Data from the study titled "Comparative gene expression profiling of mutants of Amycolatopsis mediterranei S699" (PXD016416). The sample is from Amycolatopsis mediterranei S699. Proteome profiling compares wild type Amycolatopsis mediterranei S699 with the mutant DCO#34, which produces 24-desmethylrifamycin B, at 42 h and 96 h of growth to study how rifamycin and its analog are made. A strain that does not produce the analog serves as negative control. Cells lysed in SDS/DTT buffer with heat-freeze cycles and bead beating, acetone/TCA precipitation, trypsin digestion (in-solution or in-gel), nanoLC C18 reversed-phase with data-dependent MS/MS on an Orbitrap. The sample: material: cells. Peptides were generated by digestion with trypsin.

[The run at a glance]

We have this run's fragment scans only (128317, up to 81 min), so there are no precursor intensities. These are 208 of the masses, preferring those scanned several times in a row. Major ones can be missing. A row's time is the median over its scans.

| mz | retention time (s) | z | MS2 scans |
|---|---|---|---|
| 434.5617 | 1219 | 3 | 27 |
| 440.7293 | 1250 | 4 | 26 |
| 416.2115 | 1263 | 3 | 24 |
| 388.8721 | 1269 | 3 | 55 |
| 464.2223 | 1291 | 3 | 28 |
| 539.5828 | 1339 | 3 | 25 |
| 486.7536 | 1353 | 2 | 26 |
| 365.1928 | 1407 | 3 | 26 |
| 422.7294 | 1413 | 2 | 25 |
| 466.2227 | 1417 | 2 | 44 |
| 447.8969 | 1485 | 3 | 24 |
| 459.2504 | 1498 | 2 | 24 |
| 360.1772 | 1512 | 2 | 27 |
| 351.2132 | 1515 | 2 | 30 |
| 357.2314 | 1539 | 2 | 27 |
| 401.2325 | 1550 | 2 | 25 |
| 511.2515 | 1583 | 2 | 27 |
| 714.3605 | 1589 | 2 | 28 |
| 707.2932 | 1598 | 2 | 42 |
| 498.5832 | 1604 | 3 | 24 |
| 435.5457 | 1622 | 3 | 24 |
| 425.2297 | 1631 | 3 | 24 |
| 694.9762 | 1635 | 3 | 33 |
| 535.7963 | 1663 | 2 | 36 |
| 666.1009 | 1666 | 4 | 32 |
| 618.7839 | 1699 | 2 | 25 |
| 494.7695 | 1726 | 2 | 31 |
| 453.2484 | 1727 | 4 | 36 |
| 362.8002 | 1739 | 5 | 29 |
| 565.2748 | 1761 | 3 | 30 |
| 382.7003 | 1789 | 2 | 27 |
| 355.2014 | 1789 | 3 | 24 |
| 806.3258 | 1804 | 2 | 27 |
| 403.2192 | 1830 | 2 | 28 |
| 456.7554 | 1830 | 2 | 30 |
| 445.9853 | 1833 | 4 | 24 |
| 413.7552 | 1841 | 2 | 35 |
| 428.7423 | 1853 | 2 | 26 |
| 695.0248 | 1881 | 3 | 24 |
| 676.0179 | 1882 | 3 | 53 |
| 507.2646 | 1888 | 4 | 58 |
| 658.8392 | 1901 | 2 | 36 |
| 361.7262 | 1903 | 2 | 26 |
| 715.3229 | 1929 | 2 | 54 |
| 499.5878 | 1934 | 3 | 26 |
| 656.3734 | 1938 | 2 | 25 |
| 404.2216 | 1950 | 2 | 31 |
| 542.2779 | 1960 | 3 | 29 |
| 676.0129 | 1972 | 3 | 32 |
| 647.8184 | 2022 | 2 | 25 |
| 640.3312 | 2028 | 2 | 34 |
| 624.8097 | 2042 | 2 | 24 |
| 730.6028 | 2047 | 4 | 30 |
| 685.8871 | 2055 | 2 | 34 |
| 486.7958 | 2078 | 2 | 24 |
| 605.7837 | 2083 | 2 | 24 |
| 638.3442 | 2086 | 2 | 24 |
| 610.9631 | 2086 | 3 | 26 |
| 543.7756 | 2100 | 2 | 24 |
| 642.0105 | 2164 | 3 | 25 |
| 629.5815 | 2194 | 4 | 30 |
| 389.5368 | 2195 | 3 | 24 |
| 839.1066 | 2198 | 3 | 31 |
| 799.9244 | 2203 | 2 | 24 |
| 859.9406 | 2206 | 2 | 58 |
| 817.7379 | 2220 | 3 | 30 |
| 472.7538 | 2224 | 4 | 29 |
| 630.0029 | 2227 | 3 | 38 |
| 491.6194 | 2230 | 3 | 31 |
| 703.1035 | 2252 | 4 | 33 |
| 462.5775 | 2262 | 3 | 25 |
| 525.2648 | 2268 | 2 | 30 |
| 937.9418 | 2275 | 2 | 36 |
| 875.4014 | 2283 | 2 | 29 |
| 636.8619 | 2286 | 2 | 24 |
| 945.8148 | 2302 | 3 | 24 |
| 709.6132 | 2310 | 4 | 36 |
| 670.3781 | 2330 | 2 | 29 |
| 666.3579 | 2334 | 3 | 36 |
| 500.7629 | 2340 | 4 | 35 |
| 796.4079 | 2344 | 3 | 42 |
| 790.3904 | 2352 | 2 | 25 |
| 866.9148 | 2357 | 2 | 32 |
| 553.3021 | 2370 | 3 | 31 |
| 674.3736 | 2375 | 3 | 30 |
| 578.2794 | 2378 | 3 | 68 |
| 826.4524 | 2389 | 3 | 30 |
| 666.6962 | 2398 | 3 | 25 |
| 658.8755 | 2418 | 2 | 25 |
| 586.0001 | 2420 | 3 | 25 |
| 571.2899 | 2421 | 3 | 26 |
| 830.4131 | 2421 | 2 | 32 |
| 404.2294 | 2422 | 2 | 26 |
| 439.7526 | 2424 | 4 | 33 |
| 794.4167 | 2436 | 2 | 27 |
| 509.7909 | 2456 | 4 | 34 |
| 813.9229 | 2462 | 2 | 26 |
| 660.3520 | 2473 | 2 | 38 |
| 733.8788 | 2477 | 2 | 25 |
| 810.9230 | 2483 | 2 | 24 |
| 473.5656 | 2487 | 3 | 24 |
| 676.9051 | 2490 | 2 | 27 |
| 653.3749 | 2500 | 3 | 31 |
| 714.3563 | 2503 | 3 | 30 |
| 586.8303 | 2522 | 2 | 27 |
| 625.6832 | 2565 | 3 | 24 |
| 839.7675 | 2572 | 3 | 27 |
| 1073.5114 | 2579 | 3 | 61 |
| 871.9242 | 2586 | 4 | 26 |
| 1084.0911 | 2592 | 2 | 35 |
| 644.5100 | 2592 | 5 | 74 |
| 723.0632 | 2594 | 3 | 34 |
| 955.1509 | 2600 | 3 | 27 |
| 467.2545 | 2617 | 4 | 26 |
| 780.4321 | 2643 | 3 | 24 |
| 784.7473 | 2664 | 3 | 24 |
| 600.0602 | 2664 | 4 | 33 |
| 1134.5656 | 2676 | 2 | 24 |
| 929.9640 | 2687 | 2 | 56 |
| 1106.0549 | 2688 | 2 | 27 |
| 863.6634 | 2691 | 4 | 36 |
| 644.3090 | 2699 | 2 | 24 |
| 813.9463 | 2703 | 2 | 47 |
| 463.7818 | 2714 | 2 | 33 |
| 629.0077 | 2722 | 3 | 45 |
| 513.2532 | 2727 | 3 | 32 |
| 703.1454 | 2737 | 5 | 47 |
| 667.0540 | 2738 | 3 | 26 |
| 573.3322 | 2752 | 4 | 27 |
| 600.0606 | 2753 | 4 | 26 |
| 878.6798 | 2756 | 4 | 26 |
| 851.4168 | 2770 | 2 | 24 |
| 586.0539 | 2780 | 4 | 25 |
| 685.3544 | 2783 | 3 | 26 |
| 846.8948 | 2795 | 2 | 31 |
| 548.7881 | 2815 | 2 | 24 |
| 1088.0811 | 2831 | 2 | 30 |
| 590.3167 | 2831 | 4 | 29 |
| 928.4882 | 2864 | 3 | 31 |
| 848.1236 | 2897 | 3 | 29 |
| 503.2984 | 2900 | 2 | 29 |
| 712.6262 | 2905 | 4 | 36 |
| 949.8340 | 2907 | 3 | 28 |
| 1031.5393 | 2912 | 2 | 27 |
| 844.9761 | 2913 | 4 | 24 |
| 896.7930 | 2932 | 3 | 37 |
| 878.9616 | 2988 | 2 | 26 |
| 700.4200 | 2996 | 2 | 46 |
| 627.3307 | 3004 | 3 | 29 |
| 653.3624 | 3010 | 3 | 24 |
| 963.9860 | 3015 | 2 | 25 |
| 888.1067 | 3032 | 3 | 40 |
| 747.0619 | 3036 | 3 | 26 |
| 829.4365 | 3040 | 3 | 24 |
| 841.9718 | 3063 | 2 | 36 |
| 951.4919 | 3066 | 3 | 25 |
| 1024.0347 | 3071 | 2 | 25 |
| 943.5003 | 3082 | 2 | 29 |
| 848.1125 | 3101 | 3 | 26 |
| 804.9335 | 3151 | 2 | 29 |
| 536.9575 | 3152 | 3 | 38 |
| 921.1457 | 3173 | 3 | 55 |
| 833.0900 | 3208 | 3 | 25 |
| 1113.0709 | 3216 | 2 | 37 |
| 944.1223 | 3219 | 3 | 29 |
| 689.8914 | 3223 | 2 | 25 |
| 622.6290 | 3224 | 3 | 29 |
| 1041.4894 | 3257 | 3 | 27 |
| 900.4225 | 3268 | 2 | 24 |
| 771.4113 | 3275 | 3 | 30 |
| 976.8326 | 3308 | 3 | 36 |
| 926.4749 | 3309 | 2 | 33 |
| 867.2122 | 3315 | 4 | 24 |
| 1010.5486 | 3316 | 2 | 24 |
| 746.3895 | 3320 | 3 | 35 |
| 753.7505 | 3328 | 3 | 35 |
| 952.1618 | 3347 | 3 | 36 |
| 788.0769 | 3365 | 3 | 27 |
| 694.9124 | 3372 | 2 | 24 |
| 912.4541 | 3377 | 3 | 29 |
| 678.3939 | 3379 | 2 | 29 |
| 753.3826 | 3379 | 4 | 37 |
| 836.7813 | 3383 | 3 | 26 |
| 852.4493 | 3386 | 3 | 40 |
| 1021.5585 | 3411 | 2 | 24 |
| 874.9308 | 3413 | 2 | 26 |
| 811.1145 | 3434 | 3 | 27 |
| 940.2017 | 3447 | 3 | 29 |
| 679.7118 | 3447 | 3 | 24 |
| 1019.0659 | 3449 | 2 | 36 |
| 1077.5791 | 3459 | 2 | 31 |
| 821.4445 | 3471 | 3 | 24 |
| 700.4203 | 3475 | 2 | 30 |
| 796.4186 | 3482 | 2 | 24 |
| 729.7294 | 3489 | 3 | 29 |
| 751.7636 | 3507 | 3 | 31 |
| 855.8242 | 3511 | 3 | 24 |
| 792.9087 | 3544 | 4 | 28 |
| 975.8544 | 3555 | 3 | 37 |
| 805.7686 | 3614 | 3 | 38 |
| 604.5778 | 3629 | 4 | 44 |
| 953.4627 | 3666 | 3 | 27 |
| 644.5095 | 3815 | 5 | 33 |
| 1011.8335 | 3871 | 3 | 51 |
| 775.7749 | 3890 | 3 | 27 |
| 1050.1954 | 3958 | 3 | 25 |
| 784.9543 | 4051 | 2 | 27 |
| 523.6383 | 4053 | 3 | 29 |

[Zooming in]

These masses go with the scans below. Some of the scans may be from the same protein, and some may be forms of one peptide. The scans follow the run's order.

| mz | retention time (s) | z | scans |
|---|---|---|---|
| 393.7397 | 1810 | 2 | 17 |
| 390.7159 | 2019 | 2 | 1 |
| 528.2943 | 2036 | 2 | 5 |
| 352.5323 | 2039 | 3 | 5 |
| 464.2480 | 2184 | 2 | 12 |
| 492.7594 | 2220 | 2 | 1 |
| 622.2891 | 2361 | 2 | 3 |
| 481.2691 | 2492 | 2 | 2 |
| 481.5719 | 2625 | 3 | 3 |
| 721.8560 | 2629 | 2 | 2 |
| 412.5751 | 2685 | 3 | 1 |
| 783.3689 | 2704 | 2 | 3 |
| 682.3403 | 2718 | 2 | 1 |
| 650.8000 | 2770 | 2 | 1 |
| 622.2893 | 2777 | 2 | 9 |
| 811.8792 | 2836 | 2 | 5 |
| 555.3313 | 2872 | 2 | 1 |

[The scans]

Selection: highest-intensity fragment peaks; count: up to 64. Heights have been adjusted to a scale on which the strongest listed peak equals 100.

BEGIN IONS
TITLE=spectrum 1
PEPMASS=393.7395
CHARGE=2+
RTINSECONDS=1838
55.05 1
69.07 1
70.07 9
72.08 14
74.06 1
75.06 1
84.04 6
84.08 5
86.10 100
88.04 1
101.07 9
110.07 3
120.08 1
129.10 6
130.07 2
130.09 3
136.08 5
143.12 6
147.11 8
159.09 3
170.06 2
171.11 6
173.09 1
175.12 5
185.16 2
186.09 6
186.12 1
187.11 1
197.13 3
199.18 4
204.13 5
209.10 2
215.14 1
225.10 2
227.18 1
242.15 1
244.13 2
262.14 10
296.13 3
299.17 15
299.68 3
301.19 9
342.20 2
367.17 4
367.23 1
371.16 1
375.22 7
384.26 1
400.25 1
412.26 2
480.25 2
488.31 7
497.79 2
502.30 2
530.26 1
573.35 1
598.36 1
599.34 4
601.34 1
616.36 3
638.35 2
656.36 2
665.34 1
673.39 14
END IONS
Annotation: 84.04: immonium Q-NH3 | 84.08: immonium K-NH3 | 86.10: immonium L/I | 88.04: immonium D | 101.07: immonium Q | 129.10: y1-H2O+ | 130.09: y1-NH3+ | 143.12: a2+ | 147.11: y1+ | 171.11: b2+ | 186.09: int. GQ | 199.18: int. LI-CO | 227.18: int. LI | 242.15: int. QL | 244.13: y2-H2O+ | 262.14: y2+ | 299.17: b3+ | 299.68: y5-H2O++ | 342.20: int. LID | 375.22: y3+ | 384.26: a4+ | 412.26: b4+ | 488.31: y4+ | 598.36: y5-H2O+ | 599.34: y5-NH3+ | 616.36: y5+ | 656.36: y6-NH3+ | 673.39: y6+
Rank 1: LGQLIDK, probability 0.99
Protein: Uncharacterized protein (RAM_00165, A0A9R0NQ29)

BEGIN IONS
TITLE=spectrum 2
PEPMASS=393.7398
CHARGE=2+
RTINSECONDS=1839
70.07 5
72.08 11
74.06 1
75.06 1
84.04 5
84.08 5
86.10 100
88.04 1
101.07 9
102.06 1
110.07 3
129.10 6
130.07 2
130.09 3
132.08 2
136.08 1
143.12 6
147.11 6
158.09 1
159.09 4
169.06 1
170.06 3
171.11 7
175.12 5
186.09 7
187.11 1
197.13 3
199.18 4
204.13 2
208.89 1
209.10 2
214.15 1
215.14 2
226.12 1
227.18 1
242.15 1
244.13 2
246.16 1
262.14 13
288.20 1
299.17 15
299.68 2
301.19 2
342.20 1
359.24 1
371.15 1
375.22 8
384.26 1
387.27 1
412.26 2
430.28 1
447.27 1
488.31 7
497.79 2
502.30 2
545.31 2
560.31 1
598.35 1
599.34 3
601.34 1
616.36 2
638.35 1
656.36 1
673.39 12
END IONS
Same precursor as scan 1 and at about the same time. Recurring here: scan 1's b3+, b4+, y1+, y2+, y3+, y4+, y5+ and y6+.
Annotation: 84.04: immonium Q-NH3 | 84.08: immonium K-NH3 | 86.10: immonium L/I | 88.04: immonium D | 101.07: immonium Q | 129.10: y1-H2O+ | 130.09: y1-NH3+ | 143.12: a2+ | 147.11: y1+ | 158.09: int. GQ-CO | 171.11: b2+ | 186.09: int. GQ | 199.18: int. LI-CO | 214.15: int. QL-CO | 227.18: int. LI | 242.15: int. QL | 244.13: y2-H2O+ | 262.14: y2+ | 299.17: b3+ | 299.68: y5-H2O++ | 375.22: y3+ | 384.26: a4+ | 412.26: b4+ | 488.31: y4+ | 598.35: y5-H2O+ | 599.34: y5-NH3+ | 616.36: y5+ | 656.36: y6-NH3+ | 673.39: y6+
Rank 1: LGQLIDK, probability 0.99
Protein: Uncharacterized protein (RAM_00165, A0A9R0NQ29)

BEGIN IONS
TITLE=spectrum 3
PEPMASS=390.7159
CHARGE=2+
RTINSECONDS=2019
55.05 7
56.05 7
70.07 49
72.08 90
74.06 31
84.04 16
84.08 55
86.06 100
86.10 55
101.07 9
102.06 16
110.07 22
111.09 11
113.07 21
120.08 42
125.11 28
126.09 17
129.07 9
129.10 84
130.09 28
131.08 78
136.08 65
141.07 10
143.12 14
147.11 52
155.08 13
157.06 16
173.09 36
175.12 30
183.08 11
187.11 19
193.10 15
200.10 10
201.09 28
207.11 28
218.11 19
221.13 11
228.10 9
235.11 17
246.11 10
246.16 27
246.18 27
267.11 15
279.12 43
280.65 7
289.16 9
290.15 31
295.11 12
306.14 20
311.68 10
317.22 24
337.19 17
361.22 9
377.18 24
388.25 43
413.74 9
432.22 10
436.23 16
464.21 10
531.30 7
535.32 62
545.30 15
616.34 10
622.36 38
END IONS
Annotation: 72.08: immonium V | 74.06: immonium T | 84.08: immonium K-NH3 | 120.08: immonium F | 129.10: y1-H2O+ | 130.09: y1-NH3+ | 131.08: a1+ | 147.11: y1+ | 218.11: a2+ | 228.10: b2-H2O+ | 246.11: b2+ | 246.18: y2+ | 290.15: int. FAA | 306.14: int. SFA | 311.68: y6++ | 317.22: y3+ | 377.18: int. SFAA | 388.25: y4+ | 464.21: b4+ | 535.32: y5+ | 622.36: y6+
Rank 1: [Carbamidomethyl]-TSFAAVK, probability 0.85; alternatively other, probability 0.15
Protein: Uncharacterized protein (RAM_00165, A0A9R0NQ29)

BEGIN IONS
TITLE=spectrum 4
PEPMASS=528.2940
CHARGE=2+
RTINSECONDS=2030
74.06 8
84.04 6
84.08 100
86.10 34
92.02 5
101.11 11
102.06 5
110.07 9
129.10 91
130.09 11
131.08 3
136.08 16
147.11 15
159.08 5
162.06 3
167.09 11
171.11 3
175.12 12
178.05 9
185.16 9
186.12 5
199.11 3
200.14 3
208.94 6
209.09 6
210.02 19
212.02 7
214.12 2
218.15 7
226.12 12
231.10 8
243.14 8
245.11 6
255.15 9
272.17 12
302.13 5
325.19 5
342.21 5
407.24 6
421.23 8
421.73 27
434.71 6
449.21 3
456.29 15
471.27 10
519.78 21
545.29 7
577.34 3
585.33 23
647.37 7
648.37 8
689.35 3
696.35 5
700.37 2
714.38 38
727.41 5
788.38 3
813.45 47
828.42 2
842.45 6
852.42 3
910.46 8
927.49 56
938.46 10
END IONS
Annotation: 84.04: immonium E-H2O | 84.08: immonium K-NH3 | 86.10: immonium L/I | 101.11: a1+ | 102.06: immonium E | 175.12: y1+ | 226.12: b2-NH3+ | 243.14: b2+ | 255.15: y2-NH3+ | 272.17: y2+ | 325.19: b3-NH3+ | 342.21: b3+ | 456.29: y4+ | 519.78: precursor-NH3++ | 585.33: y5+ | 714.38: y6+ | 813.45: y7+ | 910.46: y8-NH3+ | 927.49: y8+
Rank 1: KNVEEALPR, probability 0.99
Protein: Uncharacterized protein (RAM_00165, A0A9R0NQ29)

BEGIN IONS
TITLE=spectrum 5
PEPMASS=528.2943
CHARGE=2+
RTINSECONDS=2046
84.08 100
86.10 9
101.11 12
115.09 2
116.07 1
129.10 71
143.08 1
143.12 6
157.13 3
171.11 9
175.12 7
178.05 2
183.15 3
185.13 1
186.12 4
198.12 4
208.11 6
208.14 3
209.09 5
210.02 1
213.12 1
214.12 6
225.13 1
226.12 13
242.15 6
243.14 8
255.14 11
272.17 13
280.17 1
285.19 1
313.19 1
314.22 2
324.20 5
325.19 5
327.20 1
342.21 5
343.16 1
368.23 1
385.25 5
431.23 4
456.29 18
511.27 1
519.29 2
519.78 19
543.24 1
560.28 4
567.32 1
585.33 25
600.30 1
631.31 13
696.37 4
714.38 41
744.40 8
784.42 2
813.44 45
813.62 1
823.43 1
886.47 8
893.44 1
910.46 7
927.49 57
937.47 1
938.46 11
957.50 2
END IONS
Same precursor as scan 4 and at about the same time. Recurring here: that scan's b3+, y1+, y2+, y4+, y5+, y6+, y7+ and y8+.
Annotation: 84.08: immonium K-NH3 | 86.10: immonium L/I | 101.11: a1+ | 157.13: int. AL-CO | 175.12: y1+ | 185.13: int. AL | 186.12: int. NV-CO | 214.12: int. NV | 225.13: b2-H2O+ | 226.12: b2-NH3+ | 243.14: b2+ | 255.14: y2-NH3+ | 272.17: y2+ | 314.22: a3+ | 324.20: b3-H2O+ | 325.19: b3-NH3+ | 342.21: b3+ | 343.16: int. NVE | 368.23: y3-NH3+ | 385.25: y3+ | 456.29: y4+ | 519.29: precursor-H2O++ | 519.78: precursor-NH3++ | 567.32: y5-H2O+ | 585.33: y5+ | 600.30: b5+ | 696.37: y6-H2O+ | 714.38: y6+ | 784.42: b7+ | 813.44: y7+ | 910.46: y8-NH3+ | 927.49: y8+
Rank 1: KNVEEALPR, probability 0.99
Protein: Uncharacterized protein (RAM_00165, A0A9R0NQ29)

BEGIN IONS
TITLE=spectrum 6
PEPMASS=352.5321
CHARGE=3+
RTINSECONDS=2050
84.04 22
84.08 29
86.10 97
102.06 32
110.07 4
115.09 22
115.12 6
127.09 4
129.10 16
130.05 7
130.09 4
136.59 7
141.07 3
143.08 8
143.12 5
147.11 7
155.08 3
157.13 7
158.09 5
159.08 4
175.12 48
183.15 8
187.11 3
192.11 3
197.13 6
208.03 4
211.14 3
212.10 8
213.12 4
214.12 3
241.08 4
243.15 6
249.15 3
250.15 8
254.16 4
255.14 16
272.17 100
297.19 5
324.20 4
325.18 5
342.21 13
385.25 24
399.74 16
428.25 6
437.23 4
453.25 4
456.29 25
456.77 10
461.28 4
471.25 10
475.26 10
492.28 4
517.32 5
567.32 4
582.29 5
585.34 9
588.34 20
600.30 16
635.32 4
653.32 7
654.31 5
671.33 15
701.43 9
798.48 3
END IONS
The same neutral mass as scan 5, at another charge and at about the same time. The peaks in common include scan 5's b2+, b3+, b5+, y1+, y2+, y3+, y4+ and y5+.
Annotation: 84.04: immonium E-H2O | 84.08: immonium K-NH3 | 86.10: immonium L/I | 102.06: immonium E | 136.59: y2++ | 158.09: y1-NH3+ | 175.12: y1+ | 183.15: int. LP-CO | 211.14: int. LP | 214.12: int. NV | 243.15: b2+ | 254.16: y2-H2O+ | 255.14: y2-NH3+ | 272.17: y2+ | 324.20: b3-H2O+ | 325.18: b3-NH3+ | 342.21: b3+ | 385.25: y3+ | 453.25: b4-H2O+ | 456.29: y4+ | 471.25: b4+ | 567.32: y5-H2O+ | 582.29: b5-H2O+ | 585.34: y5+ | 600.30: b5+ | 653.32: b6-H2O+ | 654.31: b6-NH3+ | 671.33: b6+
Rank 1: KNVEEALPR, probability 0.99
Protein: Uncharacterized protein (RAM_00165, A0A9R0NQ29)

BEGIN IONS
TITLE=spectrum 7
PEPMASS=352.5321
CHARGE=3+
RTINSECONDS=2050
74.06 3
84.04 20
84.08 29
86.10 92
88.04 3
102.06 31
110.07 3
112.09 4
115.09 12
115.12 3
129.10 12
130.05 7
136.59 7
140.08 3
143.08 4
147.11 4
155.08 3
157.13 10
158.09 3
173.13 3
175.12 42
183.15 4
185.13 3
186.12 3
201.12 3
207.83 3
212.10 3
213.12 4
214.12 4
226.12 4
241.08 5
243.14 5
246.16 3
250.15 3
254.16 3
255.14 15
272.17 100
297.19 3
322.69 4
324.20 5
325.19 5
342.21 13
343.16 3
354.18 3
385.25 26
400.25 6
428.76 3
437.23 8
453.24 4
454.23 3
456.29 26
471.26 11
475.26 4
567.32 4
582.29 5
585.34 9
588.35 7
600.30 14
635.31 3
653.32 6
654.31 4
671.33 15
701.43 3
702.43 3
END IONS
Same precursor as scan 6 and at about the same time. Shared peaks include scan 6's b5+, b6+, y1+, y2+, y2++, y3+, y4+ and y5+.
Annotation: 84.04: immonium E-H2O | 84.08: immonium K-NH3 | 86.10: immonium L/I | 102.06: immonium E | 112.09: immonium R-NH3 | 136.59: y2++ | 157.13: int. AL-CO | 158.09: y1-NH3+ | 175.12: y1+ | 185.13: int. AL | 186.12: int. NV-CO | 214.12: int. NV | 226.12: b2-NH3+ | 243.14: b2+ | 254.16: y2-H2O+ | 255.14: y2-NH3+ | 272.17: y2+ | 324.20: b3-H2O+ | 325.19: b3-NH3+ | 342.21: b3+ | 343.16: int. NVE | 385.25: y3+ | 453.24: b4-H2O+ | 454.23: b4-NH3+ | 456.29: y4+ | 471.26: b4+ | 567.32: y5-H2O+ | 582.29: b5-H2O+ | 585.34: y5+ | 600.30: b5+ | 653.32: b6-H2O+ | 654.31: b6-NH3+ | 671.33: b6+
Rank 1: KNVEEALPR, probability 0.99
Protein: Uncharacterized protein (RAM_00165, A0A9R0NQ29)

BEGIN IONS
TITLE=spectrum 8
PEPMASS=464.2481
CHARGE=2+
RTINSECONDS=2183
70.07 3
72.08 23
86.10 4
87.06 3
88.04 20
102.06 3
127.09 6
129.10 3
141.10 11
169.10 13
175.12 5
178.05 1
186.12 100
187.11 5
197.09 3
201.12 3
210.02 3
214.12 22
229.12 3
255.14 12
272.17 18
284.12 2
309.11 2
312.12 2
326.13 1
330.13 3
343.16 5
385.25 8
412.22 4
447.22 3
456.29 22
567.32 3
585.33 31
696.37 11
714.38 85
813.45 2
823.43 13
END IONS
Compared with scan 4, this peptide measures about 128.09 Da lighter. The peaks in common include that scan's y1+, y2+, y4+, y5+, y6+ and y7+. Shifted by that mass: scan 4's b3+ to 214.12 (b2+ here).
Annotation: 70.07: immonium P | 72.08: immonium V | 86.10: immonium L/I | 87.06: a1+ | 102.06: immonium E | 175.12: y1+ | 186.12: a2+ | 197.09: b2-NH3+ | 201.12: int. VE-CO | 214.12: b2+ | 229.12: int. VE | 255.14: y2-NH3+ | 272.17: y2+ | 312.12: int. EEA-H2O | 326.13: b3-NH3+ | 330.13: int. EEA | 343.16: b3+ | 385.25: y3+ | 456.29: y4+ | 567.32: y5-H2O+ | 585.33: y5+ | 696.37: y6-H2O+ | 714.38: y6+ | 813.45: y7+
Rank 1: NVEEALPR, probability 0.99
Protein: Uncharacterized protein (RAM_00165, A0A9R0NQ29)

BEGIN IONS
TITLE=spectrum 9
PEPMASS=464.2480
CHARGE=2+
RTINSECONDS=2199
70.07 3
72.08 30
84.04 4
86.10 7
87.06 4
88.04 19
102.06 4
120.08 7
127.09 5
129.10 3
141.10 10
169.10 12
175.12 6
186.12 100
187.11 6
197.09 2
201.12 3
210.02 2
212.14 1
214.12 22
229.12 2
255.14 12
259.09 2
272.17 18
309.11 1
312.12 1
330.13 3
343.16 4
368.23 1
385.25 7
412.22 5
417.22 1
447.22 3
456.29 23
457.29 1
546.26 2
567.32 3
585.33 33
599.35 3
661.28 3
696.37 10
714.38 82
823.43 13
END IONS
The same precursor as scan 8 and at about the same time. The peaks in common include that scan's b2+, b3+, y1+, y2+, y3+, y4+, y5+ and y6+.
Annotation: 70.07: immonium P | 72.08: immonium V | 84.04: immonium E-H2O | 86.10: immonium L/I | 87.06: a1+ | 102.06: immonium E | 175.12: y1+ | 186.12: a2+ | 197.09: b2-NH3+ | 201.12: int. VE-CO | 214.12: b2+ | 229.12: int. VE | 255.14: y2-NH3+ | 259.09: int. EE | 272.17: y2+ | 312.12: int. EEA-H2O | 330.13: int. EEA | 343.16: b3+ | 368.23: y3-NH3+ | 385.25: y3+ | 456.29: y4+ | 567.32: y5-H2O+ | 585.33: y5+ | 696.37: y6-H2O+ | 714.38: y6+
Rank 1: NVEEALPR, probability 0.99
Protein: Uncharacterized protein (RAM_00165, A0A9R0NQ29)

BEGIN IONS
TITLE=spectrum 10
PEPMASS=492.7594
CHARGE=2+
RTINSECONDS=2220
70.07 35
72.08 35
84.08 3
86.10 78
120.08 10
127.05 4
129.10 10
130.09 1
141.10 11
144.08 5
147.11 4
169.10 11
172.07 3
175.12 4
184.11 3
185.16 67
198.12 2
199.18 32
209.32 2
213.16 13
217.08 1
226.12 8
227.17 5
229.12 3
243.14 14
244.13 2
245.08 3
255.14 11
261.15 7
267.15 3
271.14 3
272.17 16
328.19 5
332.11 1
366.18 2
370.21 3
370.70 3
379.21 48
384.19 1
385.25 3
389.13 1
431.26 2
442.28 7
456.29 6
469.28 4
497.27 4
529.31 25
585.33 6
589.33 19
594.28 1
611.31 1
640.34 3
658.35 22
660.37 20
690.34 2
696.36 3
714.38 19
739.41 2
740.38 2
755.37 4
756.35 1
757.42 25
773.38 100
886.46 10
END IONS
Against scan 8, the neutral mass is about 57.02 Da heavier. Shared peaks include scan 8's y1+, y2+, y3+, y4+, y5+ and y6+. Shifted by that mass: that scan's b2+ to 271.14.
Annotation: 70.07: immonium P | 72.08: immonium V | 86.10: immonium L/I | 144.08: a1+ | 172.07: b1+ | 175.12: y1+ | 243.14: a2+ | 255.14: y2-NH3+ | 271.14: b2+ | 272.17: y2+ | 385.25: y3+ | 456.29: y4+ | 585.33: y5+ | 696.36: y6-H2O+ | 714.38: y6+
Rank 1: [Carbamidomethyl]-NVEEALPR, probability 0.75; alternatively other, probability 0.25
Protein: Uncharacterized protein (RAM_00165, A0A9R0NQ29), if the peptide is right

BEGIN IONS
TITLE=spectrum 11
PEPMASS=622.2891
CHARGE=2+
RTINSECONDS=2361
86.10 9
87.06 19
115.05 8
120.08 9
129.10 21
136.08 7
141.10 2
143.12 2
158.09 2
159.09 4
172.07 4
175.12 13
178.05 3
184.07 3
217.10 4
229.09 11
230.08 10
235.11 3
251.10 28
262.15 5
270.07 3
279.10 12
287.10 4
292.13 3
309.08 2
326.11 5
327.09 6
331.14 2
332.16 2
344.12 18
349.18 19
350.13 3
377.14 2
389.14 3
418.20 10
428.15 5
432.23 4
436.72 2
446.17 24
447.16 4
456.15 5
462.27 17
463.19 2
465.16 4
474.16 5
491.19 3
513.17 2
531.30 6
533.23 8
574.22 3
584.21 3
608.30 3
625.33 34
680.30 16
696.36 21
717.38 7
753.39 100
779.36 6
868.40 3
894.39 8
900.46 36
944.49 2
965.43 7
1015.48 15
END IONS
Annotation: 86.10: immonium L/I | 87.06: a2+ | 115.05: b2+ | 120.08: immonium F | 136.08: immonium Y | 158.09: y1-NH3+ | 172.07: int. GN | 175.12: y1+ | 229.09: b3+ | 230.08: int. ND | 235.11: int. AY | 262.15: y2+ | 287.10: int. GND | 292.13: int. GAY | 326.11: b4-H2O+ | 327.09: b4-NH3+ | 332.16: y3-NH3+ | 344.12: b4+ | 349.18: y3+ | 377.14: int. NDF | 462.27: y4+ | 463.19: a5+ | 474.16: b5-NH3+ | 491.19: b5+ | 608.30: y5-NH3+ | 625.33: y5+ | 696.36: y6+ | 753.39: y7+ | 900.46: y8+ | 1015.48: y9+
Rank 1: GGNDFGAYLSSR, probability 0.99
Protein: Uncharacterized protein (RAM_00165, A0A9R0NQ29)

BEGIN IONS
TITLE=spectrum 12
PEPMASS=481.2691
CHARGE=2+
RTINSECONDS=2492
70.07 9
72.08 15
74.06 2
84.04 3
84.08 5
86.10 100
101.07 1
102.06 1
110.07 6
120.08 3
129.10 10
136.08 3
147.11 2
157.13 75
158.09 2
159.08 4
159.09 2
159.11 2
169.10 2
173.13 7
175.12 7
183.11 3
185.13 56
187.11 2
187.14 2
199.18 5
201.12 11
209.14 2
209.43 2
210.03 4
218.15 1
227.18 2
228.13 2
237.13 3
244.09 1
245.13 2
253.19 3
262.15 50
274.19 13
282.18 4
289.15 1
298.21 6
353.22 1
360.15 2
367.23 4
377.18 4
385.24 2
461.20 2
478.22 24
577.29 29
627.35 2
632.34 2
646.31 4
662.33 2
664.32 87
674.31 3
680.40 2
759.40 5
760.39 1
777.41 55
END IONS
Annotation: 72.08: immonium V | 74.06: immonium T | 86.10: immonium L/I | 157.13: a2+ | 158.09: y1-NH3+ | 159.11: int. SV-CO | 169.10: int. SV-H2O | 173.13: int. LS-CO | 175.12: y1+ | 183.11: int. LS-H2O | 185.13: b2+ | 187.11: int. SV | 199.18: int. LL-CO | 201.12: int. LS | 227.18: int. LL | 245.13: y2-NH3+ | 262.15: y2+ | 289.15: y5++ | 298.21: b3+ | 360.15: y3-NH3+ | 367.23: b4-H2O+ | 377.18: y3+ | 385.24: b4+ | 461.20: y4-NH3+ | 478.22: y4+ | 577.29: y5+ | 646.31: y6-H2O+ | 664.32: y6+ | 759.40: y7-H2O+ | 777.41: y7+
Rank 1: ALLSVTDSR, probability 0.99
Protein: Uncharacterized protein (RAM_00165, A0A9R0NQ29)

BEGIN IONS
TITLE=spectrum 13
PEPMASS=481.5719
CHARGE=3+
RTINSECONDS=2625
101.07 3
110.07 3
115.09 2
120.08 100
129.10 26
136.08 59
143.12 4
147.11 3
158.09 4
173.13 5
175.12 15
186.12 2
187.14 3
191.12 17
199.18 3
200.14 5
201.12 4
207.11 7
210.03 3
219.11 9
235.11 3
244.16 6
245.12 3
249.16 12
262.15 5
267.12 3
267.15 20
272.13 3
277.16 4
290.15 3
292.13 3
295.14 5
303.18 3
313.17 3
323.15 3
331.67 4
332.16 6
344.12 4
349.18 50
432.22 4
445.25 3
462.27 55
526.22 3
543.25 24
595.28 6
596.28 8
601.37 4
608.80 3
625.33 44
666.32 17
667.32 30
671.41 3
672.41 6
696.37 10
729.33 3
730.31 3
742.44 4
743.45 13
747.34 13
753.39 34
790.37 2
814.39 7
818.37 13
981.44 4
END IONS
Against scan 11, the neutral mass is about 199.13 Da heavier. The peaks in common include that scan's y1+, y2+, y3+, y4+, y5+, y6+ and y7+. Moved by the same mass: scan 11's b4+ to 543.25 (b6+ here).
Annotation: 120.08: b3-H2O++ | 136.08: immonium Y | 158.09: y1-NH3+ | 173.13: int. LS-CO | 175.12: y1+ | 186.12: int. KG | 200.14: b2+ | 201.12: int. LS | 207.11: int. AY-CO | 235.11: int. AY | 245.12: y2-NH3+ | 249.16: int. YL-CO | 262.15: y2+ | 272.13: b6++ | 277.16: int. YL | 292.13: int. GAY | 313.17: y5++ | 332.16: y3-NH3+ | 344.12: int. GGND | 349.18: y3+ | 462.27: y4+ | 526.22: b6-NH3+ | 543.25: b6+ | 625.33: y5+ | 696.37: y6+ | 729.33: b8-H2O+ | 730.31: b8-NH3+ | 747.34: b8+ | 753.39: y7+ | 818.37: b9+ | 981.44: b10+
Rank 1: AKGGNDFGAYLSSR, probability 0.98
Protein: Uncharacterized protein (RAM_00165, A0A9R0NQ29)
Apparently also in the isolation window: AFAAALTAPK, 2+, precursor 480.78. Ions: 147.11: y1+ | 219.11: b2+ | 244.16: y2+ | 290.15: b3+ | 432.22: b5+ | 671.41: y7+ | 742.44: y8+

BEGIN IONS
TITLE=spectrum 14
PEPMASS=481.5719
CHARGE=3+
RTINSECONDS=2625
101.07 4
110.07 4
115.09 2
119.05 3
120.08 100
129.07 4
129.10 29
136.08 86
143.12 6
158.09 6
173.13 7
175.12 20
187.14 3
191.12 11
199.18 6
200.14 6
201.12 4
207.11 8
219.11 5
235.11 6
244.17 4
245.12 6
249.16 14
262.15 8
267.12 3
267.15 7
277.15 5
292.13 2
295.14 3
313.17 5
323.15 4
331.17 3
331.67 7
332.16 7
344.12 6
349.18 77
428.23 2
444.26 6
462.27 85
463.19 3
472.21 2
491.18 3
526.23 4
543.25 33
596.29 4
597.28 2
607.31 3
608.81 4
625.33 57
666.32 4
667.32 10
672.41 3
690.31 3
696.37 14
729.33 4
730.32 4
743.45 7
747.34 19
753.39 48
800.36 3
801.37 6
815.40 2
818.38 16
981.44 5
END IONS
The same precursor as scan 13 and at about the same time. Recurring here: scan 13's y1+, y2+, y3+, y4+, y5+, y5++, y6+ and y7+.
Annotation: 101.07: int. GA-CO | 120.08: b3-H2O++ | 129.07: int. GA | 136.08: immonium Y | 158.09: y1-NH3+ | 173.13: int. LS-CO | 175.12: y1+ | 200.14: b2+ | 201.12: int. LS | 207.11: int. AY-CO | 235.11: int. AY | 245.12: y2-NH3+ | 249.16: int. YL-CO | 262.15: y2+ | 277.15: int. YL | 292.13: int. GAY | 313.17: y5++ | 332.16: y3-NH3+ | 344.12: int. GGND | 349.18: y3+ | 428.23: b5+ | 444.26: y4-H2O+ | 462.27: y4+ | 543.25: b6+ | 607.31: y5-H2O+ | 625.33: y5+ | 690.31: b7+ | 696.37: y6+ | 729.33: b8-H2O+ | 730.32: b8-NH3+ | 747.34: b8+ | 753.39: y7+ | 800.36: b9-H2O+ | 818.38: b9+ | 981.44: b10+
Rank 1: AKGGNDFGAYLSSR, probability 0.95
Protein: Uncharacterized protein (RAM_00165, A0A9R0NQ29)

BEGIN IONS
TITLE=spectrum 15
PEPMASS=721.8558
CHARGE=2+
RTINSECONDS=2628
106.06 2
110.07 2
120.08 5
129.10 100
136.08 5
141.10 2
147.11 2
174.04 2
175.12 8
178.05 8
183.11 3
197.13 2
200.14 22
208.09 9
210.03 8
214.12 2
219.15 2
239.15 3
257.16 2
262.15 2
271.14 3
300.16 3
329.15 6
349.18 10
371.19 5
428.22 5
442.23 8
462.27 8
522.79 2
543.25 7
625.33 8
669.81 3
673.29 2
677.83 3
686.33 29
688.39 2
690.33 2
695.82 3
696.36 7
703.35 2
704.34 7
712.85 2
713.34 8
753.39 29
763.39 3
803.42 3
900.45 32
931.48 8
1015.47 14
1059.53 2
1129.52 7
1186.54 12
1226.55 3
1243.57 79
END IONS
Same neutral mass as scan 13, in a different charge state and at about the same time. The peaks in common include scan 13's b6+, y1+, y2+, y3+, y4+, y5+, y6+ and y7+.
Annotation: 120.08: immonium F | 136.08: immonium Y | 175.12: y1+ | 183.11: b2-NH3+ | 200.14: b2+ | 239.15: b3-H2O+ | 257.16: b3+ | 262.15: y2+ | 349.18: y3+ | 462.27: y4+ | 543.25: b6+ | 625.33: y5+ | 673.29: b7-NH3+ | 677.83: y13-NH3++ | 686.33: y13++ | 696.36: y6+ | 712.85: precursor-H2O++ | 713.34: precursor-NH3++ | 753.39: y7+ | 900.45: y8+ | 1015.47: y9+ | 1129.52: y10+ | 1186.54: y11+ | 1226.55: y12-NH3+ | 1243.57: y12+
Rank 1: AKGGNDFGAYLSSR, probability 0.99
Protein: Uncharacterized protein (RAM_00165, A0A9R0NQ29)

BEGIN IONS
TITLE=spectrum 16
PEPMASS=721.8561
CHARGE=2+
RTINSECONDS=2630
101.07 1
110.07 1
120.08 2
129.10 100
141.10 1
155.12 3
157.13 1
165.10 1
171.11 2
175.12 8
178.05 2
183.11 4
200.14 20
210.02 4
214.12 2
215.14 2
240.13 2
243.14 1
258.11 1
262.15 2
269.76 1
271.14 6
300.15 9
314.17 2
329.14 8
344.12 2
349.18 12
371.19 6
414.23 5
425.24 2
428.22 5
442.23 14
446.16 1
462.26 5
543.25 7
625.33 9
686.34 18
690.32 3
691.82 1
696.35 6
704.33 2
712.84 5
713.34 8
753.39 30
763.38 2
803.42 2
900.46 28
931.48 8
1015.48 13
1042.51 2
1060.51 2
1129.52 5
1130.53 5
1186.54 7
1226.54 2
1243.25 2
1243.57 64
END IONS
The same precursor as scan 15 and at about the same time. The peaks in common include that scan's y5+, y7+, y8+, y9+, y10+, y11+, y12+ and y13++.
Annotation: 120.08: immonium F | 175.12: y1+ | 183.11: b2-NH3+ | 200.14: b2+ | 240.13: b3-NH3+ | 262.15: y2+ | 344.12: int. GGND | 349.18: y3+ | 462.26: y4+ | 543.25: b6+ | 625.33: y5+ | 686.34: y13++ | 690.32: b7+ | 712.84: precursor-H2O++ | 713.34: precursor-NH3++ | 753.39: y7+ | 900.46: y8+ | 1015.48: y9+ | 1129.52: y10+ | 1130.53: y10+ isotope | 1186.54: y11+ | 1226.54: y12-NH3+ | 1243.57: y12+
Rank 1: AKGGNDFGAYLSSR, probability 0.99
Protein: Uncharacterized protein (RAM_00165, A0A9R0NQ29)

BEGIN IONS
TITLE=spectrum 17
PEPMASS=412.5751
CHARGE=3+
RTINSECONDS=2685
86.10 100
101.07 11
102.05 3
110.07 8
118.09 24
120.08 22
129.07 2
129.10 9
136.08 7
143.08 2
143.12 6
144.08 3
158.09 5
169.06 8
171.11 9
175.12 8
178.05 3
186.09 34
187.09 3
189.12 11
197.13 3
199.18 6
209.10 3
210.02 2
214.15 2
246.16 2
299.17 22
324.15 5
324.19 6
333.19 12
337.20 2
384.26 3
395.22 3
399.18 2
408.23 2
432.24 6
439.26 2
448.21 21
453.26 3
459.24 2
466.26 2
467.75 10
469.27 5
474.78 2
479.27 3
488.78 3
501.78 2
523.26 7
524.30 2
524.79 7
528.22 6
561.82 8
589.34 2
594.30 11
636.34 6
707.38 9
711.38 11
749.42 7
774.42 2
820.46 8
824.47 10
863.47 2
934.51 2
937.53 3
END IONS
Relative to scan 2, this peptide measures about 449.24 Da heavier. Recurring here: scan 2's b2+ and b3+. Shifted by that mass: scan 2's y2+ to 711.38 (y7+ here), y3+ to 824.47 (y8+ here).
Annotation: 86.10: immonium L/I | 101.07: immonium Q | 110.07: immonium H | 118.09: y1+ | 143.08: int. AA | 143.12: a2+ | 158.09: int. GQ-CO | 171.11: b2+ | 186.09: int. GQ | 189.12: y2+ | 209.10: int. HA | 299.17: b3+ | 337.20: int. KHA | 453.26: b8++ | 469.27: y9++ | 488.78: b9++ | 524.30: b10++ | 524.79: y10-NH3++ | 561.82: y11++ | 711.38: y7+ | 824.47: y8+
Rank 1: LGQLIDKHAAAV, probability 0.99
Protein: Uncharacterized protein (RAM_00165, A0A9R0NQ29)

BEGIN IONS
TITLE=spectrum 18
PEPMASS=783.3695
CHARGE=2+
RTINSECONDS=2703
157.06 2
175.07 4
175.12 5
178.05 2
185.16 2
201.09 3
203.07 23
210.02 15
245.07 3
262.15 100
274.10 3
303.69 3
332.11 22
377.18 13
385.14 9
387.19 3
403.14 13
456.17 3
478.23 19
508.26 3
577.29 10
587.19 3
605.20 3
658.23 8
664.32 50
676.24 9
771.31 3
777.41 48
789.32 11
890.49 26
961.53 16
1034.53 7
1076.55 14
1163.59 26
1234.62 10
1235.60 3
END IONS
Compared with scan 12, this peptide measures about 604.20 Da heavier. Shared peaks include that scan's y1+, y2+, y3+, y4+, y5+, y6+ and y7+. Shifted by that mass: that scan's b2+ to 789.32 (b8+ here).
Annotation: 175.07: a2+ | 175.12: y1+ | 201.09: int. EA | 203.07: b2+ | 245.07: int. DE | 262.15: y2+ | 274.10: int. ASD | 332.11: b3+ | 377.18: y3+ | 385.14: b4-H2O+ | 387.19: int. SDAL | 403.14: b4+ | 478.23: y4+ | 577.29: y5+ | 587.19: b6-H2O+ | 605.20: b6+ | 658.23: b7-H2O+ | 664.32: y6+ | 676.24: b7+ | 771.31: b8-H2O+ | 777.41: y7+ | 789.32: b8+ | 890.49: y8+ | 961.53: y9+ | 1076.55: y10+ | 1163.59: y11+ | 1234.62: y12+
Rank 1: SDEASDALLSVTDSR, probability 0.99
Protein: Uncharacterized protein (RAM_00165, A0A9R0NQ29)

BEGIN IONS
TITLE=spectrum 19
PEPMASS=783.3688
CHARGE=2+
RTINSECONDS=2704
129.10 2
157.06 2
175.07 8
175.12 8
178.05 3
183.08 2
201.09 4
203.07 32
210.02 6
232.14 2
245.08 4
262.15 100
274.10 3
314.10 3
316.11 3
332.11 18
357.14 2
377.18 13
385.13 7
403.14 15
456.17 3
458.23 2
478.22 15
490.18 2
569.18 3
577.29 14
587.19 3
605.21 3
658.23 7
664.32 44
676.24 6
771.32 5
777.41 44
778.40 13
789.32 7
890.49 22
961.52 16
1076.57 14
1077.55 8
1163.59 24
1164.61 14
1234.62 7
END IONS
Same precursor as scan 18 and at about the same time. The peaks in common include that scan's y5+, y6+, y7+, y8+, y9+, y10+, y11+ and y12+.
Annotation: 175.07: a2+ | 175.12: y1+ | 183.08: int. EA-H2O | 201.09: int. EA | 203.07: b2+ | 245.08: int. DE | 262.15: y2+ | 274.10: int. ASD | 314.10: b3-H2O+ | 316.11: int. DEA | 332.11: b3+ | 377.18: y3+ | 385.13: b4-H2O+ | 403.14: b4+ | 478.22: y4+ | 490.18: b5+ | 577.29: y5+ | 587.19: b6-H2O+ | 605.21: b6+ | 658.23: b7-H2O+ | 664.32: y6+ | 676.24: b7+ | 771.32: b8-H2O+ | 777.41: y7+ | 789.32: b8+ | 890.49: y8+ | 961.52: y9+ | 1076.57: y10+ | 1163.59: y11+ | 1234.62: y12+
Rank 1: SDEASDALLSVTDSR, probability 0.99
Protein: Uncharacterized protein (RAM_00165, A0A9R0NQ29)

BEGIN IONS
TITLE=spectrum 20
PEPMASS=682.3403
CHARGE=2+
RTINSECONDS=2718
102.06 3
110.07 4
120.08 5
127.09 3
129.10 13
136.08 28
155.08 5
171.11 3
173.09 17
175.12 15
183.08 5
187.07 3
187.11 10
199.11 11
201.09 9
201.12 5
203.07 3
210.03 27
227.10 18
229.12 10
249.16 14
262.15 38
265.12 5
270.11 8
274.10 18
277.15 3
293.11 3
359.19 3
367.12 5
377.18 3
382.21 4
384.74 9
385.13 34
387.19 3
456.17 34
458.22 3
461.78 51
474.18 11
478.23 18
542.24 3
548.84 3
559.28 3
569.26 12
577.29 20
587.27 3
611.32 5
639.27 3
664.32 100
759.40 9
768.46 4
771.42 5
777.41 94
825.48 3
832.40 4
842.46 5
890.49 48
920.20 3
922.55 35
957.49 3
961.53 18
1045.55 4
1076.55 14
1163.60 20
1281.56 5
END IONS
Compared with scan 19, the neutral mass is about 202.06 Da lighter. Recurring here: that scan's y4+, y5+, y6+, y7+, y8+, y9+, y10+ and y11+. Moved by the same mass: scan 19's b4+ to 201.09 (b2+ here), b7+ to 474.18 (b5+ here), b8+ to 587.27 (b6+ here).
Annotation: 102.06: a1+ | 173.09: a2+ | 175.12: y1+ | 183.08: b2-H2O+ | 187.07: int. DA | 187.11: int. SV | 201.09: b2+ | 201.12: int. LS | 203.07: int. SD | 262.15: y2+ | 270.11: b3-H2O+ | 274.10: int. ASD | 377.18: y3+ | 385.13: b4-H2O+ | 387.19: int. SDAL | 456.17: b5-H2O+ | 474.18: b5+ | 478.23: y4+ | 559.28: y5-H2O+ | 569.26: b6-H2O+ | 577.29: y5+ | 587.27: b6+ | 664.32: y6+ | 759.40: y7-H2O+ | 777.41: y7+ | 890.49: y8+ | 961.53: y9+ | 1076.55: y10+ | 1163.60: y11+
Rank 1: EASDALLSVTDSR, probability 0.99
Protein: Uncharacterized protein (RAM_00165, A0A9R0NQ29)

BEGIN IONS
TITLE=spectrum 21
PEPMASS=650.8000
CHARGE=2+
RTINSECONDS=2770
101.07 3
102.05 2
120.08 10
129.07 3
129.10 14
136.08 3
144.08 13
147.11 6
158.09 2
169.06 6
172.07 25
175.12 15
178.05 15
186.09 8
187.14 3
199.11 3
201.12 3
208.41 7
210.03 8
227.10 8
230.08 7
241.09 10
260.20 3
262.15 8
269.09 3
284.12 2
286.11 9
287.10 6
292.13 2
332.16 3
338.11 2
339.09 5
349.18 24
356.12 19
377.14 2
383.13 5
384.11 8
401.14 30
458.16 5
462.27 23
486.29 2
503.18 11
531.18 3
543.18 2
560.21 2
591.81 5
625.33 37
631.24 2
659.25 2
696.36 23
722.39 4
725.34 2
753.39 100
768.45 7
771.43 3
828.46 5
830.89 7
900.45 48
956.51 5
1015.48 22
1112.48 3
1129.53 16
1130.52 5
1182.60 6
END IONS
Annotation: 101.07: int. GA-CO | 120.08: immonium F | 129.07: int. GA | 136.08: immonium Y | 144.08: a2+ | 158.09: y1-NH3+ | 172.07: b2+ | 175.12: y1+ | 201.12: int. LS | 230.08: int. ND | 262.15: y2+ | 269.09: b3-NH3+ | 286.11: b3+ | 287.10: int. GND | 292.13: int. GAY | 332.16: y3-NH3+ | 349.18: y3+ | 383.13: b4-H2O+ | 384.11: b4-NH3+ | 401.14: b4+ | 462.27: y4+ | 531.18: b5-NH3+ | 625.33: y5+ | 659.25: b7-NH3+ | 696.36: y6+ | 753.39: y7+ | 900.45: y8+ | 1015.48: y9+ | 1129.53: y10+
Rank 1: [Carbamidomethyl]-GGNDFGAYLSSR, probability 0.40; alternatively other, probability 0.60
Protein: Uncharacterized protein (RAM_00165, A0A9R0NQ29), if the peptide is right

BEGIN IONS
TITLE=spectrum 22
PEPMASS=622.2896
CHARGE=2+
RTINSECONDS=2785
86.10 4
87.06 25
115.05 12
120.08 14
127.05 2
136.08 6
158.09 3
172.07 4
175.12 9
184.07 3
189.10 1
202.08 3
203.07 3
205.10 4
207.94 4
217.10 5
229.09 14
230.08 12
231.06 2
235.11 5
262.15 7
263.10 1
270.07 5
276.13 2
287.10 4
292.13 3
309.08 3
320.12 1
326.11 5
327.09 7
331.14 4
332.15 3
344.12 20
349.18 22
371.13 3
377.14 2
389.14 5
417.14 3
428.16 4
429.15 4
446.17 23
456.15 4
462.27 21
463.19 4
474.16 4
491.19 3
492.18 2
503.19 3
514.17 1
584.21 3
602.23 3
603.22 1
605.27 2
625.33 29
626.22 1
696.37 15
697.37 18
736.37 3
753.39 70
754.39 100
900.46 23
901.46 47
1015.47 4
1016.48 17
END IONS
The same precursor as scan 11, but 7 min later. Shared peaks include scan 11's y2+, y3+, y4+, y5+, y6+, y7+, y8+ and y9+.
Annotation: 86.10: immonium L/I | 87.06: a2+ | 115.05: b2+ | 120.08: immonium F | 136.08: immonium Y | 158.09: y1-NH3+ | 172.07: int. GN | 175.12: y1+ | 202.08: int. ND-CO | 205.10: int. FG | 229.09: b3+ | 230.08: int. ND | 235.11: int. AY | 262.15: y2+ | 263.10: int. DF | 276.13: int. FGA | 287.10: int. GND | 292.13: int. GAY | 320.12: int. DFG | 326.11: b4-H2O+ | 327.09: b4-NH3+ | 332.15: y3-NH3+ | 344.12: b4+ | 349.18: y3+ | 377.14: int. NDF | 462.27: y4+ | 463.19: a5+ | 474.16: b5-NH3+ | 491.19: b5+ | 602.23: b7-NH3+ | 625.33: y5+ | 696.37: y6+ | 753.39: y7+ | 900.46: y8+ | 1015.47: y9+
Rank 1: GGNDFGAYLSSR, probability 0.99
Protein: Uncharacterized protein (RAM_00165, A0A9R0NQ29)

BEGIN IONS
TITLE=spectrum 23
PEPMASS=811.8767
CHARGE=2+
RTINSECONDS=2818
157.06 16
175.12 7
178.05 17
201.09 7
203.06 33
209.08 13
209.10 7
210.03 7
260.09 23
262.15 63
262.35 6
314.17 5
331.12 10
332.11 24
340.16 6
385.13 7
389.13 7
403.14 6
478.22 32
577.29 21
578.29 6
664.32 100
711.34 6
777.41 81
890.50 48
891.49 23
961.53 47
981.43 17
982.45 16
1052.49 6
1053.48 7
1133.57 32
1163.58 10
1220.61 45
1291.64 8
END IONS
Relative to scan 18, the neutral mass is about 57.01 Da heavier. The peaks in common include that scan's y1+, y2+, y4+, y5+, y6+, y7+, y8+ and y9+. Moved by the same mass: scan 18's y10+ to 1133.57, y11+ to 1220.61, y12+ to 1291.64.
Annotation: 175.12: y1+ | 201.09: int. EA | 203.06: b2+ | 260.09: int. SD[Carbamidomethyl] | 262.15: y2+ | 331.12: int. ASD[Carbamidomethyl] | 332.11: b3+ | 385.13: b4-H2O+ | 403.14: b4+ | 478.22: y4+ | 577.29: y5+ | 664.32: y6+ | 777.41: y7+ | 890.50: y8+ | 961.53: y9+ | 1133.57: y10+ | 1220.61: y11+ | 1291.64: y12+
Rank 1: SDEASD[Carbamidomethyl]ALLSVTDSR, probability 0.90
Protein: Uncharacterized protein (RAM_00165, A0A9R0NQ29)

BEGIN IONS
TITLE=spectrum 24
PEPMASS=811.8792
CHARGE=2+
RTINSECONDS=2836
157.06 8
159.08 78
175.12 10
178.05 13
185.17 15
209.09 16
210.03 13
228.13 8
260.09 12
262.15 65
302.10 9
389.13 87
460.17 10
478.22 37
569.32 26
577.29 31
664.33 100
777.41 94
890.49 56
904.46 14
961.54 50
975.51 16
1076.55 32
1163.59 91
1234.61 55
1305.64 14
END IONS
Same precursor as scan 23 and at about the same time. A modification may sit on another residue here, which would move the fragments between the two sites. Recurring here: scan 23's y1+, y2+, y4+, y5+, y6+, y7+, y8+ and y9+.
Annotation: 159.08: int. AS | 175.12: y1+ | 260.09: b2+ | 262.15: y2+ | 389.13: b3+ | 460.17: b4+ | 478.22: y4+ | 577.29: y5+ | 664.33: y6+ | 777.41: y7+ | 890.49: y8+ | 961.54: y9+ | 1076.55: y10+ | 1163.59: y11+ | 1234.61: y12+
Rank 1: [Carbamidomethyl]-SDEASDALLSVTDSR, probability 0.55; alternatively SD[Carbamidomethyl]EASDALLSVTDSR, probability 0.15; alternatively other, probability 0.30
These differ only in where the modification sits.
Protein: Uncharacterized protein (RAM_00165, A0A9R0NQ29), if the peptide is right

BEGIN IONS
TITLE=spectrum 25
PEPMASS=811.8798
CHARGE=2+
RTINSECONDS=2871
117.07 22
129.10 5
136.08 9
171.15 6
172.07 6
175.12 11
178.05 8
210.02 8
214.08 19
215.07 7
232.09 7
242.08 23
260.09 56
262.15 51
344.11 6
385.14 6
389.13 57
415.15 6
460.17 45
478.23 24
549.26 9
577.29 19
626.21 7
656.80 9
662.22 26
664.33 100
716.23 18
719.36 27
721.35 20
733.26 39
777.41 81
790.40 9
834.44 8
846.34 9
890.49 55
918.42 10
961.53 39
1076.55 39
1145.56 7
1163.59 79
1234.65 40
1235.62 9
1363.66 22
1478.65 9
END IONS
Same precursor as scan 23. A modification may sit on another residue here, which would move the fragments between the two sites. Recurring here: scan 23's y1+, y2+, y4+, y5+, y6+, y7+, y8+ and y9+.
Annotation: 117.07: a1+ | 175.12: y1+ | 232.09: a2+ | 242.08: b2-H2O+ | 260.09: b2+ | 262.15: y2+ | 389.13: b3+ | 460.17: b4+ | 478.23: y4+ | 577.29: y5+ | 662.22: b6+ | 664.33: y6+ | 733.26: b7+ | 777.41: y7+ | 846.34: b8+ | 890.49: y8+ | 961.53: y9+ | 1076.55: y10+ | 1145.56: y11-H2O+ | 1163.59: y11+ | 1234.65: y12+ | 1363.66: y13+
Rank 1: [Carbamidomethyl]-SDEASDALLSVTDSR, probability 0.70; alternatively other, probability 0.30
Protein: Uncharacterized protein (RAM_00165, A0A9R0NQ29), if the peptide is right

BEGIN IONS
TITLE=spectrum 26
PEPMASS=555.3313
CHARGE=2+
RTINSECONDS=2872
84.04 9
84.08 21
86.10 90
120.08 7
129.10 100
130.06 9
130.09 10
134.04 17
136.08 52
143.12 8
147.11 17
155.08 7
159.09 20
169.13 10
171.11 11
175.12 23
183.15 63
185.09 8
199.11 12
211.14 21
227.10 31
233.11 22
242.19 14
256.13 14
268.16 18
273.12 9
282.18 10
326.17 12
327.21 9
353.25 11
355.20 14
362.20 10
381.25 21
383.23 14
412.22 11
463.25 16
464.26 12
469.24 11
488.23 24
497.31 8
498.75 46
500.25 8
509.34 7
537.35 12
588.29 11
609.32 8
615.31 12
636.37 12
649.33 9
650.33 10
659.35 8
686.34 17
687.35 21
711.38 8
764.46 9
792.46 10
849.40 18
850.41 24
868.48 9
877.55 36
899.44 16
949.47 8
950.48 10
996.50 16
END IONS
Annotation: 84.08: immonium K-NH3 | 86.10: immonium L/I | 134.04: y1+ | 233.11: y2+ | 242.19: b2+ | 488.23: y5+ | 509.34: b5+ | 868.48: y9+ | 877.55: b9+
Rank 1: IKPGIIPSAVD, probability 0.70; alternatively other, probability 0.30
Protein: Uncharacterized protein (RAM_00165, A0A9R0NQ29), if the peptide is right

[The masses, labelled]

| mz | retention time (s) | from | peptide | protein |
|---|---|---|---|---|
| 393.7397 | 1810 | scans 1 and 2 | LGQLIDK | Uncharacterized protein (A0A9R0NQ29) |
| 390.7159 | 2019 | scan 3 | [Carbamidomethyl]-TSFAAVK | Uncharacterized protein (A0A9R0NQ29) |
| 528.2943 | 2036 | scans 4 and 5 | KNVEEALPR | Uncharacterized protein (A0A9R0NQ29) |
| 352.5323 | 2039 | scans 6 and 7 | KNVEEALPR | Uncharacterized protein (A0A9R0NQ29) |
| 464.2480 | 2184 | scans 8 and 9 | NVEEALPR | Uncharacterized protein (A0A9R0NQ29) |
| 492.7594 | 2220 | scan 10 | [Carbamidomethyl]-NVEEALPR (uncertain) | Uncharacterized protein (A0A9R0NQ29), if the peptide is right |
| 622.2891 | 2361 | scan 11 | GGNDFGAYLSSR | Uncharacterized protein (A0A9R0NQ29) |
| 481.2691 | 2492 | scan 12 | ALLSVTDSR | Uncharacterized protein (A0A9R0NQ29) |
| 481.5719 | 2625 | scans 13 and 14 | AKGGNDFGAYLSSR | Uncharacterized protein (A0A9R0NQ29) |
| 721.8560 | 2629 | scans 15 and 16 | AKGGNDFGAYLSSR | Uncharacterized protein (A0A9R0NQ29) |
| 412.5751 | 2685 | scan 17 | LGQLIDKHAAAV | Uncharacterized protein (A0A9R0NQ29) |
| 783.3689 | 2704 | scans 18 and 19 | SDEASDALLSVTDSR | Uncharacterized protein (A0A9R0NQ29) |
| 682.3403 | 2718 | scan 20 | EASDALLSVTDSR | Uncharacterized protein (A0A9R0NQ29) |
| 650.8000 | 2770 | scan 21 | [Carbamidomethyl]-GGNDFGAYLSSR (only a guess) | Uncharacterized protein (A0A9R0NQ29), if the peptide is right |
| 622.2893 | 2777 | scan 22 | GGNDFGAYLSSR | Uncharacterized protein (A0A9R0NQ29) |
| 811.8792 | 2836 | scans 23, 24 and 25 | SDEASD[Carbamidomethyl]ALLSVTDSR | Uncharacterized protein (A0A9R0NQ29) |
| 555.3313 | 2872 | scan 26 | IKPGIIPSAVD (uncertain) | Uncharacterized protein (A0A9R0NQ29), if the peptide is right |

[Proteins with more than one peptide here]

- Scans 1, 2, 3, 4, 5, 6, 7, 8, 9, 11, 12, 13, 14, 15, 16, 17, 18, 19, 20, 22 and 23: 10 peptides of Uncharacterized protein (RAM_00165, A0A9R0NQ29). These scans cover residues 43-49, 80-108 and 130-150 of its 150 residues. Scans 10, 21, 24, 25 and 26 may belong here too.